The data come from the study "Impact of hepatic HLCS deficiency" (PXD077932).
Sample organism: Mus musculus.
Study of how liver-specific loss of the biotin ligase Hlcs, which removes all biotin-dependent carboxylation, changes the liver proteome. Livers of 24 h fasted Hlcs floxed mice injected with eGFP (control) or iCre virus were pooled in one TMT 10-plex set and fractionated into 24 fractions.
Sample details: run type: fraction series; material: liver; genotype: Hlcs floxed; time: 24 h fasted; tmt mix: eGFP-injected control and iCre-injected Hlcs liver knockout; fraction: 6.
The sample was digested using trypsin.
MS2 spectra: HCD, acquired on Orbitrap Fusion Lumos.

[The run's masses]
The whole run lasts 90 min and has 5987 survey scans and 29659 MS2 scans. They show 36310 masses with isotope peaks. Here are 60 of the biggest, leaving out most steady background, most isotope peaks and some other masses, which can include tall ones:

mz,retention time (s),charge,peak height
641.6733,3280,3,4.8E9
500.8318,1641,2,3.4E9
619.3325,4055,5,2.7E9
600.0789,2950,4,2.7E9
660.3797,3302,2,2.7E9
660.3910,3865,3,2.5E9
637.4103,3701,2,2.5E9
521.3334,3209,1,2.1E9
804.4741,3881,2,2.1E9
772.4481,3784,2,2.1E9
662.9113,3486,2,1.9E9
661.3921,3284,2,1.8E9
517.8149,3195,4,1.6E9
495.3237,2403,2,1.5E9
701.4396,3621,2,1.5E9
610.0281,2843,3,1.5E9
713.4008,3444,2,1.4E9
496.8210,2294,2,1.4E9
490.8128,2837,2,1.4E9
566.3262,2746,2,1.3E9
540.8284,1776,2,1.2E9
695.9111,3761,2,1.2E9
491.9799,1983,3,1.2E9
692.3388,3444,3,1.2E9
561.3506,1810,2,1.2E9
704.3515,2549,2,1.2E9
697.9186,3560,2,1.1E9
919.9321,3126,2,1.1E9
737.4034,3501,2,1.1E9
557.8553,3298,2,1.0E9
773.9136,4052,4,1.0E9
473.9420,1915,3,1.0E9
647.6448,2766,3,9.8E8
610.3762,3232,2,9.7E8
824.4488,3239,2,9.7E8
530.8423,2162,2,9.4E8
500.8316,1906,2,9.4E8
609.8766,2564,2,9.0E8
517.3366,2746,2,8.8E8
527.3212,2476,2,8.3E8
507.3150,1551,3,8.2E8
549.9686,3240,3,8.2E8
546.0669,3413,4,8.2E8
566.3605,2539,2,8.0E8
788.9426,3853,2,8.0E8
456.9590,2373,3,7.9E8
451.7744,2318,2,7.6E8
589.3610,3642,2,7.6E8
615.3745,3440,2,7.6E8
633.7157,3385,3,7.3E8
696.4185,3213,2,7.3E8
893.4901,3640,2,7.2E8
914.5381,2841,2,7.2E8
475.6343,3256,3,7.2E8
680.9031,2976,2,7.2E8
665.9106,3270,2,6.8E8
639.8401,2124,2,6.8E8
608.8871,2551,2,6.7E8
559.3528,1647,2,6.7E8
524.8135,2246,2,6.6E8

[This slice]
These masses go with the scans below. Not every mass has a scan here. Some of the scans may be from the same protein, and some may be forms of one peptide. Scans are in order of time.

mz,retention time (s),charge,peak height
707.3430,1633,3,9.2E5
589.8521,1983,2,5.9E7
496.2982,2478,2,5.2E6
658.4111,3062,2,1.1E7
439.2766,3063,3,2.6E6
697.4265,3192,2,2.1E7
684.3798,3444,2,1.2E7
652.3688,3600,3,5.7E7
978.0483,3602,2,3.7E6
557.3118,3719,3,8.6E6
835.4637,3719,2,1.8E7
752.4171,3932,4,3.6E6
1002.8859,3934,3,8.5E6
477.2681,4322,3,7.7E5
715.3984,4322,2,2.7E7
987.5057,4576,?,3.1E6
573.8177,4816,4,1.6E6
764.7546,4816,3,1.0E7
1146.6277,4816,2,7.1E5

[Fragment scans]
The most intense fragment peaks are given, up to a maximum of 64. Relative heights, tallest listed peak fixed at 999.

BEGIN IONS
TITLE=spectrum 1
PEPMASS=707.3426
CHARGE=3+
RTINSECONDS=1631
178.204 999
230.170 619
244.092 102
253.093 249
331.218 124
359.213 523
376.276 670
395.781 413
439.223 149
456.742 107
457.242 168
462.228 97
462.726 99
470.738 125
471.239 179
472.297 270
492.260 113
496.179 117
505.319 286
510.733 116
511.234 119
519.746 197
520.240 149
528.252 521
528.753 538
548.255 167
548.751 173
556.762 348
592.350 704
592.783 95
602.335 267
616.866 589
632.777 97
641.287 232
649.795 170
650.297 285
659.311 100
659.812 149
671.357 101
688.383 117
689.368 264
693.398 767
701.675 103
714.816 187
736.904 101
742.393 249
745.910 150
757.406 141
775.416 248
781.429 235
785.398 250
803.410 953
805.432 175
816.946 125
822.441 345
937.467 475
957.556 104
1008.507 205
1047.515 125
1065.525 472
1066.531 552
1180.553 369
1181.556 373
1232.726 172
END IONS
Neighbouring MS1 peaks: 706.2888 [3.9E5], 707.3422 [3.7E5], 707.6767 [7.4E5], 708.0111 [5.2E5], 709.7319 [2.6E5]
Peak identities: none
Match: unassigned

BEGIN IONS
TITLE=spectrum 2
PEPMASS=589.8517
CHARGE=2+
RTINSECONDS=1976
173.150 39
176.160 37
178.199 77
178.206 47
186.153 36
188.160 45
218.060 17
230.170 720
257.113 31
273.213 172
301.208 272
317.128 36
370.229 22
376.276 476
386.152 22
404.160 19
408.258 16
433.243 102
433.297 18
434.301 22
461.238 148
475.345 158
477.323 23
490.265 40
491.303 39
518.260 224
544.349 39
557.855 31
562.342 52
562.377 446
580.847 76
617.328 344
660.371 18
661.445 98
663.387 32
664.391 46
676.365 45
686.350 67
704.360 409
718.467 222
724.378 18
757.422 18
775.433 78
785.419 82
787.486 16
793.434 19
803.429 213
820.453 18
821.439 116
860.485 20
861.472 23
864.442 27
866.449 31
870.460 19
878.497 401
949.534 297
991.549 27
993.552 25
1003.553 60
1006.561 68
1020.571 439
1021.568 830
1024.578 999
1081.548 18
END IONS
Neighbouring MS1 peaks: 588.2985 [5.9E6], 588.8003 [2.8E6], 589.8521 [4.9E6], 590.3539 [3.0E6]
Peak identities:
internal C[Carbamidomethyl]G: 218.060
intact tag: 230.170
a1: 273.213
b1: 301.208
internal C[Carbamidomethyl]GV: 317.128
y1: 376.276
internal C[Carbamidomethyl]GVS: 404.160
a2: 433.243
b2: 461.238
y2: 475.345
a3: 490.265
b3: 518.260
y3: 562.377
precursor-18^2: 580.847
b4: 617.328
y4: 661.445
a5: 676.365
b5-18: 686.350
b5: 704.360
y5: 718.467
a6: 775.433
b6-18: 785.419
b6: 803.429
y6-18: 860.485
y6-17: 861.472
y6: 878.497
Match: [TMT6plex]-AC[Carbamidomethyl]GVSVK[TMT6plex]
ID confidence: confident, 99%

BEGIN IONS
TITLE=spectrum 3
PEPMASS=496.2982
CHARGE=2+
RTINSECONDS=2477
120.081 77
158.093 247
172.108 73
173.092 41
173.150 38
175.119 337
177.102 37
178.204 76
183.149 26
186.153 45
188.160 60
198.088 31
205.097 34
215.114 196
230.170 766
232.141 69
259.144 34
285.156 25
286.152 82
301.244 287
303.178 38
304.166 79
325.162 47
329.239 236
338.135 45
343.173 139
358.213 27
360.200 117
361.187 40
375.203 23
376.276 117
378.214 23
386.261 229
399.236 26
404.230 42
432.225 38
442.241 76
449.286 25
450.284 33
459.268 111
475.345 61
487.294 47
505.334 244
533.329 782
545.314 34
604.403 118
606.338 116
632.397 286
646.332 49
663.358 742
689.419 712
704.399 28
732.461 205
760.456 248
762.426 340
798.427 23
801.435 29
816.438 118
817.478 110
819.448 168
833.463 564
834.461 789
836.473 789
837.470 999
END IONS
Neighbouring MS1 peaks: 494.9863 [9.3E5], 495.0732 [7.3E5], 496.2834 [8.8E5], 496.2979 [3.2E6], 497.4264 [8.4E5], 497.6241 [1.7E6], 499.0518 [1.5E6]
Peak identities:
imm. F: 120.081
y1-17: 158.093
y1: 175.119
internal GF-28: 177.102
internal GF: 205.097
y2-17: 215.114
intact tag: 230.170
y2: 232.141
internal VGAG: 285.156
y3-17: 286.152
a1: 301.244
y3: 303.178
internal GFV: 304.166
b1: 329.239
y4-17: 343.173
y4: 360.200
internal GFVG: 361.187
internal FVGA: 375.203
b2: 386.261
y5-17: 442.241
y5: 459.268
precursor-18^2: 487.294
a3: 505.334
b3: 533.329
a4: 604.403
y6: 606.338
b4: 632.397
y7-17: 646.332
y7: 663.358
b5: 689.419
a6: 732.461
b6: 760.456
b7: 817.478
Match: [TMT6plex]-VGFVGAGR
ID confidence: confident, 99%

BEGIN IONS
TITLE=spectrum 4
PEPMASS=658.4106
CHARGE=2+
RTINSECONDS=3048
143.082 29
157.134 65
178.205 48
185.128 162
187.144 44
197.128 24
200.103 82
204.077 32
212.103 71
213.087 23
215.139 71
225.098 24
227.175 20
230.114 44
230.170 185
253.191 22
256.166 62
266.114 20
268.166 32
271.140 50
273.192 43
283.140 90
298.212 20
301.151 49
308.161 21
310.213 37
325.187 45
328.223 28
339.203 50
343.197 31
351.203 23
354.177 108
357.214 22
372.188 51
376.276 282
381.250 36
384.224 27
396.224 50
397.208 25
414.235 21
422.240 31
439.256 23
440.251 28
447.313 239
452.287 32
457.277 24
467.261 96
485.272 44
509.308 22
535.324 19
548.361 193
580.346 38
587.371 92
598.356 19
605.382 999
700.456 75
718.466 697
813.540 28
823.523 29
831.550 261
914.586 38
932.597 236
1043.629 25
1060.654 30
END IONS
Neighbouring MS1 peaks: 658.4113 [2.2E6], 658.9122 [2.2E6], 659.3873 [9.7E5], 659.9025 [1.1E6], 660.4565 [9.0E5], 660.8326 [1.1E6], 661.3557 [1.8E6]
Peak identities:
internal AA: 143.082
a2: 157.134
b2: 185.128
internal TL-28: 187.144
internal TL-18: 197.128
internal AQ: 200.103
internal QT-18: 212.103
internal TL: 215.139
internal LL: 227.175
internal QT: 230.114
intact tag: 230.170
b3: 256.166
internal AAQ: 271.140
internal AQT-18: 283.140
internal AQT: 301.151
internal TLL-18: 310.213
internal QTL-18: 325.187
internal TLL: 328.223
internal QTL: 343.197
internal AAQT: 372.188
y1: 376.276
b4: 384.224
internal AQTL: 414.235
y2: 447.313
a5: 457.277
b5-18: 467.261
b5: 485.272
y3: 548.361
b6-18: 580.346
y4-18: 587.371
b6: 598.356
y4: 605.382
y5-18: 700.456
y5: 718.466
y6-18: 813.540
y6: 831.550
y7-18: 914.586
y7: 932.597
y8-17: 1043.629
y8: 1060.654
Match: IAAQTLLGTAK[TMT6plex]
ID confidence: confident, 99%

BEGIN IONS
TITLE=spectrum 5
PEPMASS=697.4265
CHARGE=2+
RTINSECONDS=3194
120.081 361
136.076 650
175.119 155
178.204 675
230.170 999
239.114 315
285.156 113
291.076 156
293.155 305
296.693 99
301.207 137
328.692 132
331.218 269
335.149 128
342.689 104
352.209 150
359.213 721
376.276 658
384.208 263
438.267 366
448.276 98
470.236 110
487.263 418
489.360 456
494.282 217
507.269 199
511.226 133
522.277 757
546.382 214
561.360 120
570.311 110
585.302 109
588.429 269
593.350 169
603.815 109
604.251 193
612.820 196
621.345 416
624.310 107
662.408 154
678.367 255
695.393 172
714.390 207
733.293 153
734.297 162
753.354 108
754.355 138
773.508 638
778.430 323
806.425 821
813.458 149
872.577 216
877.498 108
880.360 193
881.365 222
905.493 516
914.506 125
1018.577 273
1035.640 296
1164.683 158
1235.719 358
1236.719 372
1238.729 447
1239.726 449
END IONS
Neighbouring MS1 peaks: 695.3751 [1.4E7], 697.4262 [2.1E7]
Peak identities:
imm. Y: 136.076
intact tag: 230.170
internal VGQ: 285.156
a1: 331.218
b1: 359.213
y1: 376.276
y2: 489.360
a2: 494.282
b2: 522.277
y3: 588.429
a3: 593.350
b3: 621.345
b4: 678.367
y5: 773.508
a5: 778.430
b5: 806.425
y6: 872.577
a6: 877.498
b6: 905.493
b7: 1018.577
y7: 1035.640
Match: [TMT6plex]-EYVGQVLK[TMT6plex]
ID confidence: confident, 99%
Further peaks fit a co-eluting peptide: [TMT6plex]-AHM[Oxidation]VTLDYTVQVPGTGR/3 at m/z 697.37, with y1 175.119, b2 438.267, y5 487.263, b3 585.302, y7 714.390, y8 813.458, y9 914.506

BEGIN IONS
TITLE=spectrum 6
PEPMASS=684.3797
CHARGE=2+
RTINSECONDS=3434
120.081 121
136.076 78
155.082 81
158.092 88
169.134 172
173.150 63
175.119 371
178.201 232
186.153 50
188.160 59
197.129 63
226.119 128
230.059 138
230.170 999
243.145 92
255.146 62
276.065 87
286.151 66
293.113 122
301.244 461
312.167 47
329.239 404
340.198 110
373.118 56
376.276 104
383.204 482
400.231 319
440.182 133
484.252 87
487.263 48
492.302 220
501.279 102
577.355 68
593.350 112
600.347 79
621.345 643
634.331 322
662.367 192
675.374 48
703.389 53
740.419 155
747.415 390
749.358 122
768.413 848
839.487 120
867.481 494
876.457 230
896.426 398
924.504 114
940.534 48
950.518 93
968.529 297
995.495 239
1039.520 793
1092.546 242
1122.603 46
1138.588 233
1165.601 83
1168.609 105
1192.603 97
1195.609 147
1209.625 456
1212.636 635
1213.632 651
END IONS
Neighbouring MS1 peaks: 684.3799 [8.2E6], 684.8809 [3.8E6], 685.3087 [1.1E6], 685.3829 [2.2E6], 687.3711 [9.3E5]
Peak identities:
imm. F: 120.081
imm. Y: 136.076
internal PG: 155.082
y1-17: 158.092
y1: 175.119
internal PGA: 226.119
intact tag: 230.170
y3-17: 286.151
internal YE: 293.113
a1: 301.244
b1: 329.239
y4-17: 383.204
y4: 400.231
internal YEF: 440.182
y5-17: 484.252
b2: 492.302
y5: 501.279
a3: 593.350
y6: 600.347
b3: 621.345
precursor-18^2: 675.374
a4: 740.419
y7: 747.415
b4: 768.413
a5: 839.487
b5: 867.481
y8: 876.457
a6: 940.534
b6-18: 950.518
b6: 968.529
y9: 1039.520
b8: 1122.603
Match: [TMT6plex]-VYEFVTPGAR
ID confidence: confident, 99%

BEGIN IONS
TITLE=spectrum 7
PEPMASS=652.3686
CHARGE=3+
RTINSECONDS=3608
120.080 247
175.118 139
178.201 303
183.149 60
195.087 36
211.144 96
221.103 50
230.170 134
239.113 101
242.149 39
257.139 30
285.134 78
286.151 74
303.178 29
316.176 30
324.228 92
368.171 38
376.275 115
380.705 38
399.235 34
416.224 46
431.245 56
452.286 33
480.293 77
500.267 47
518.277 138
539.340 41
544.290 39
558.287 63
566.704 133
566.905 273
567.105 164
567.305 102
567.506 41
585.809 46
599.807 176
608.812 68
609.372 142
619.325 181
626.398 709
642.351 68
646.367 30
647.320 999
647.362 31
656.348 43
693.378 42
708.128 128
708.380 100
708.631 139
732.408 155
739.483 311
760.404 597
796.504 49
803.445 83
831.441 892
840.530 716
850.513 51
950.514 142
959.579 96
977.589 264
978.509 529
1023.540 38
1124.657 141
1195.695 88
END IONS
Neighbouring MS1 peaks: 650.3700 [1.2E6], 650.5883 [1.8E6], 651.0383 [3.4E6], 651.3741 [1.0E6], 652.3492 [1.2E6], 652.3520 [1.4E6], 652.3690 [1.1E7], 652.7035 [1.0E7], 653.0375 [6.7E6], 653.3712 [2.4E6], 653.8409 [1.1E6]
Peak identities:
imm. F: 120.080
y1: 175.118
internal IP-28: 183.149
internal IP: 211.144
internal HT-18: 221.103
intact tag: 230.170
internal HT: 239.113
internal IQ: 242.149
internal FH-28: 257.139
internal FH: 285.134
y2-17: 286.151
y2: 303.178
internal IPL: 324.228
y3-17: 399.235
b3: 431.245
internal PLIQ: 452.286
y8-18^2: 480.293
b4-18: 500.267
b4: 518.277
b9^2: 558.287
b10-18^2: 599.807
b10^2: 608.812
y5-17: 609.372
a5: 619.325
y5: 626.398
precursor-18^3: 646.367
b5: 647.320
b11-18^2: 656.348
a6: 732.408
y6: 739.483
b6: 760.404
a7: 803.445
b7: 831.441
y7: 840.530
a8: 950.514
y8-18: 959.579
y8: 977.589
b8: 978.509
y9: 1124.657
y10: 1195.695
Match: [TMT6plex]-GGSSEIAFHTIPLIQR
ID confidence: confident, 99%

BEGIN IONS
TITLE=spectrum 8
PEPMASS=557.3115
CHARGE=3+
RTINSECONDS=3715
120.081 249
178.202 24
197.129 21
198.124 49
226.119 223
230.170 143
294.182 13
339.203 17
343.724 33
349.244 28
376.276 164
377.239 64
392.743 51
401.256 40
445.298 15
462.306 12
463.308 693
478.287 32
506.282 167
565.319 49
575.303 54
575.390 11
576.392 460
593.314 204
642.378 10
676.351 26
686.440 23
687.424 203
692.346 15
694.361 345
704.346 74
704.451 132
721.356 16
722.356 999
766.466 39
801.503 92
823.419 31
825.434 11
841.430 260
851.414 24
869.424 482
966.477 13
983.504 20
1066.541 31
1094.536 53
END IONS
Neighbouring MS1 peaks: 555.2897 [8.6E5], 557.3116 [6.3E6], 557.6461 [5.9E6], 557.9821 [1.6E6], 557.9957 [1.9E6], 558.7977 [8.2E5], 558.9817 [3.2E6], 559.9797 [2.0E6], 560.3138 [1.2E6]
Peak identities:
imm. F: 120.081
internal PQ-28: 198.124
internal PQ: 226.119
intact tag: 230.170
internal PQI: 339.203
y4-18^2: 343.724
a1: 349.244
y1: 376.276
b1: 377.239
y5-17^2: 392.743
y5^2: 401.256
y2-18: 445.298
y2: 463.308
a2: 478.287
b2: 506.282
a3: 565.319
b3-18: 575.303
y3: 576.392
b3: 593.314
y4-18: 686.440
y4-17: 687.424
a4: 694.361
b4-18: 704.346
y4: 704.451
b4: 722.356
y5: 801.503
a5: 841.430
b5-18: 851.414
b5: 869.424
b6: 966.477
a7: 1066.541
b7: 1094.536
Match: [TMT6plex]-FESEFPQISK[TMT6plex]
ID confidence: confident, 99%

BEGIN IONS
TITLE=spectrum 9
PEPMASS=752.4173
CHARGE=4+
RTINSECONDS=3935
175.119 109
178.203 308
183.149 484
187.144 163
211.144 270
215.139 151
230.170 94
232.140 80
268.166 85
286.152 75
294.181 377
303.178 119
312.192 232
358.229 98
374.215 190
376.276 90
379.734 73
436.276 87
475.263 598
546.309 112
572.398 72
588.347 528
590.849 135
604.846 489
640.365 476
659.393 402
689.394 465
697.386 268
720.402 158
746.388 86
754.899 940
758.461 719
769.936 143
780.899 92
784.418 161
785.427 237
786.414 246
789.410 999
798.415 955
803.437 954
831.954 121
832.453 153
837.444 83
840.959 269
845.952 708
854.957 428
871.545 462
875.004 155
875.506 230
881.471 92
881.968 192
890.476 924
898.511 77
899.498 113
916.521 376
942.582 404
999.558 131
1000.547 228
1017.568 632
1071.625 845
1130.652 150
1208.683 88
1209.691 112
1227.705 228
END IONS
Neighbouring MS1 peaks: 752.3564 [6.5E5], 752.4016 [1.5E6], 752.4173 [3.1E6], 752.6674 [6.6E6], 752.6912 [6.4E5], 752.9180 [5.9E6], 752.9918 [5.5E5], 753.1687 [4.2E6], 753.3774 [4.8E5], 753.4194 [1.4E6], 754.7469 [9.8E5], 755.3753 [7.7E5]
Peak identities:
y1: 175.119
internal PI-28: 183.149
internal TL-28: 187.144
internal PI: 211.144
internal TL: 215.139
intact tag: 230.170
y2: 232.140
y3-17: 286.152
internal PIT-18: 294.181
y3: 303.178
internal PIT: 312.192
b1: 358.229
y4: 374.215
y5: 475.263
b3: 546.309
y6: 588.347
b9^2: 604.846
b10^2: 640.365
b4: 659.393
y7: 689.394
b11^2: 697.386
b12-17^2: 746.388
b12^2: 754.899
b5: 758.461
y8-18: 785.427
y8-17: 786.414
b13-18^2: 789.410
b13^2: 798.415
y8: 803.437
b14-18^2: 845.952
b14^2: 854.957
b6: 871.545
b15-18^2: 881.471
b15-17^2: 881.968
b15^2: 890.476
y9-18: 898.511
y9-17: 899.498
y9: 916.521
b7: 942.582
y10-18: 999.558
y10-17: 1000.547
y10: 1017.568
b8: 1071.625
y11: 1130.652
b9: 1208.683
y12-18: 1209.691
y12: 1227.705
Match: [TMT6plex]-QSTLVIAEHANDSLAPITLNTITAAGR
ID confidence: confident, 99%

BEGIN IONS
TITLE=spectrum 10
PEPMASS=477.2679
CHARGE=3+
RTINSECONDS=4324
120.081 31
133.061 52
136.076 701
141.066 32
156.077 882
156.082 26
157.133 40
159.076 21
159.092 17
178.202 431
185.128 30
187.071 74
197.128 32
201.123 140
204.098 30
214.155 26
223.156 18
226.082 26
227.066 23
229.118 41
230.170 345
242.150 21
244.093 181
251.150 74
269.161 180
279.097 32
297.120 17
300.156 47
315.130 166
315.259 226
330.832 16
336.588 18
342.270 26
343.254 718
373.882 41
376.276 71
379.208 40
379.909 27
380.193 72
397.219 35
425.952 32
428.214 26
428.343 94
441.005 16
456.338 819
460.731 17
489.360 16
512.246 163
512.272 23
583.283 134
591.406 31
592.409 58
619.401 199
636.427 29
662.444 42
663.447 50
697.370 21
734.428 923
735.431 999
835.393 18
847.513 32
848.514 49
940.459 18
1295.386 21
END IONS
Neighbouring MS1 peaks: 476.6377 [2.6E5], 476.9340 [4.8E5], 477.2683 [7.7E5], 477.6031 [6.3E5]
Peak identities:
imm. Y: 136.076
y1: 156.077
internal LA-28: 157.133
internal AD-28: 159.076
internal LA: 185.128
internal AD: 187.071
internal DL-28: 201.123
internal QL-28: 214.155
internal DL: 229.118
intact tag: 230.170
internal QL: 242.150
internal DQ: 244.093
y2-18: 251.150
y2: 269.161
internal YD: 279.097
internal DLA: 300.156
internal ADQ: 315.130
a1: 315.259
b1: 343.254
y3-18: 379.208
y3-17: 380.193
y3: 397.219
internal LADQ: 428.214
a2: 428.343
b2: 456.338
y4: 512.246
y5: 583.283
a3: 591.406
b3: 619.401
b4: 734.428
b5: 847.513
Match: [TMT6plex]-LLYDLADQLH
ID confidence: confident, 99%

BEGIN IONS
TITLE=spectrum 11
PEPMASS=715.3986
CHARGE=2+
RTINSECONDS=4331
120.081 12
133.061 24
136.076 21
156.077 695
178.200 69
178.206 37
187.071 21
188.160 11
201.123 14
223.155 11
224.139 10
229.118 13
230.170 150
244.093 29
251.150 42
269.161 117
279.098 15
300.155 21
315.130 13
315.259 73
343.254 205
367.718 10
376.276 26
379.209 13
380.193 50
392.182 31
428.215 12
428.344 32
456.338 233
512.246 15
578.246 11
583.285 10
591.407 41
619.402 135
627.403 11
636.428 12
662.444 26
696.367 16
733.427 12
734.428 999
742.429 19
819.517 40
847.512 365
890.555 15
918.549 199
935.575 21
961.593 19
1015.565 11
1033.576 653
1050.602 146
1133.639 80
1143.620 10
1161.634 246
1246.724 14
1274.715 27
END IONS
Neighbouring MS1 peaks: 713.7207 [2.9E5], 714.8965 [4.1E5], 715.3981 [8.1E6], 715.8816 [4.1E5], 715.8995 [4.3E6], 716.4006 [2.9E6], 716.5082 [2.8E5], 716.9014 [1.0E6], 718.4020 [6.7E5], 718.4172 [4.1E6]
The same neutral mass as scan 10, at another charge and at about the same time. The peaks in common include scan 10's b2, b3, b4, b5, y1, y2, y4 and y5.
Peak identities:
imm. Y: 136.076
y1: 156.077
internal AD: 187.071
internal DL-28: 201.123
internal DL: 229.118
intact tag: 230.170
internal DQ: 244.093
y2-18: 251.150
y2: 269.161
internal YD: 279.098
internal DLA: 300.155
internal ADQ: 315.130
a1: 315.259
b1: 343.254
y3-18: 379.209
y3-17: 380.193
internal LYD: 392.182
internal LADQ: 428.215
a2: 428.344
b2: 456.338
y4: 512.246
y5: 583.285
a3: 591.407
b3: 619.402
y6: 696.367
b4: 734.428
a5: 819.517
b5: 847.512
a6: 890.555
b6: 918.549
b7-18: 1015.565
b7: 1033.576
a8: 1133.639
b8-18: 1143.620
b8: 1161.634
a9: 1246.724
b9: 1274.715
Match: [TMT6plex]-LLYDLADQLH
ID confidence: confident, 99%

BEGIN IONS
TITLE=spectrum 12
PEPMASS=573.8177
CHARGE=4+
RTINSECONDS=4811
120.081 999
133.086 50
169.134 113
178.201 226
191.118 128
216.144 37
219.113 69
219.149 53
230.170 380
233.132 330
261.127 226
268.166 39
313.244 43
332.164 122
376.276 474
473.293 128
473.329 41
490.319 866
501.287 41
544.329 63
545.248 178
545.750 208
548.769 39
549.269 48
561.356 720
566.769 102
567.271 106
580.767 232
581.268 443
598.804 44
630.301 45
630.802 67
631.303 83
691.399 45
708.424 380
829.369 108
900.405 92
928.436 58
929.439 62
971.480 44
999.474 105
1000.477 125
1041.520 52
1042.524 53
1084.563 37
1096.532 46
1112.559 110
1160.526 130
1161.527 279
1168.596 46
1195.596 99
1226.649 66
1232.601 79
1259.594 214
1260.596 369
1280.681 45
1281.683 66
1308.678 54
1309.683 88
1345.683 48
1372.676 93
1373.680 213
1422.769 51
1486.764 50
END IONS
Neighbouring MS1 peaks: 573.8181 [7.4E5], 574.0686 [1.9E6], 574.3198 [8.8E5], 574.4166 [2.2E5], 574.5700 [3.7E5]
Peak identities:
imm. F: 120.081
internal FA-28: 191.118
internal FA: 219.113
intact tag: 230.170
a2: 233.132
b2: 261.127
b3-64: 268.166
b3: 332.164
y1: 376.276
y2-17: 473.293
y2: 490.319
y3-17: 544.329
b9^2: 545.248
b9^2 isotope: 545.750
y3: 561.356
b10^2: 580.767
b11^2: 630.301
b11^2 isotope: 630.802
b11^2 2nd isotope: 631.303
y4-17: 691.399
y4: 708.424
b10-64: 1096.532
b10: 1160.526
b11-64: 1195.596
b11: 1259.594
b12-64: 1308.678
b12: 1372.676
Match: M[Oxidation]LAEDELRDAVLLVFANK[TMT6plex]
ID confidence: confident, 99%

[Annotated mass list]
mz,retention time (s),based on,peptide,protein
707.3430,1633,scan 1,no label,-
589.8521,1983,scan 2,[TMT6plex]-AC[Carbamidomethyl]GVSVK[TMT6plex],Retsat
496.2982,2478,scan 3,[TMT6plex]-VGFVGAGR,Pycr3
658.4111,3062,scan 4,IAAQTLLGTAK[TMT6plex],Pycr3
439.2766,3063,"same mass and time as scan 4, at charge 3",IAAQTLLGTAK[TMT6plex],Pycr3
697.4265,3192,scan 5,[TMT6plex]-EYVGQVLK[TMT6plex],Irf3
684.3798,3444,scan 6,[TMT6plex]-VYEFVTPGAR,Irf3
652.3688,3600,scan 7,[TMT6plex]-GGSSEIAFHTIPLIQR,Retsat
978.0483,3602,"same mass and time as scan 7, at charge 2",[TMT6plex]-GGSSEIAFHTIPLIQR,Retsat
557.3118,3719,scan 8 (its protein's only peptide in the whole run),[TMT6plex]-FESEFPQISK[TMT6plex],Hrg (rests on one peptide)
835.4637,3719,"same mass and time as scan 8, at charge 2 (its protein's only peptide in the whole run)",[TMT6plex]-FESEFPQISK[TMT6plex],Hrg (rests on one peptide)
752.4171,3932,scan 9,[TMT6plex]-QSTLVIAEHANDSLAPITLNTITAAGR,Etfa
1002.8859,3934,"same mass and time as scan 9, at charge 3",[TMT6plex]-QSTLVIAEHANDSLAPITLNTITAAGR,Etfa
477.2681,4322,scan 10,[TMT6plex]-LLYDLADQLH,Etfa
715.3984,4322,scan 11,[TMT6plex]-LLYDLADQLH,Etfa
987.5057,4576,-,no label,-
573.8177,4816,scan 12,M[Oxidation]LAEDELRDAVLLVFANK[TMT6plex],Arf1 (or a close relative)
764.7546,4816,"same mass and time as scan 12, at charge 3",M[Oxidation]LAEDELRDAVLLVFANK[TMT6plex],Arf1 (or a close relative)
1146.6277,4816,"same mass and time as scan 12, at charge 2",M[Oxidation]LAEDELRDAVLLVFANK[TMT6plex],Arf1 (or a close relative)

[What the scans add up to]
- Scans 2 and 7: 2 peptides of All-trans-retinol 13,14-reductase (Retsat, Q64FW2). These scans cover residues 293-308 and 330-336 of its 609 residues.
- Scans 3 and 4: 2 peptides of Pyrroline-5-carboxylate reductase 3 (Pycr3, Q9DCC4). These scans cover residues 11-18 and 208-218 of its 274 residues.
- Scans 5 and 6: 2 peptides of Interferon regulatory factor 3 (Irf3, P70671). These scans cover residues 106-115 and 252-259 of its 419 residues.
- Scans 9, 10 and 11: 2 peptides of Electron transfer flavoprotein subunit alpha, mitochondrial (Etfa, Q99LC5). These scans cover residues 20-46 and 233-242 of its 333 residues.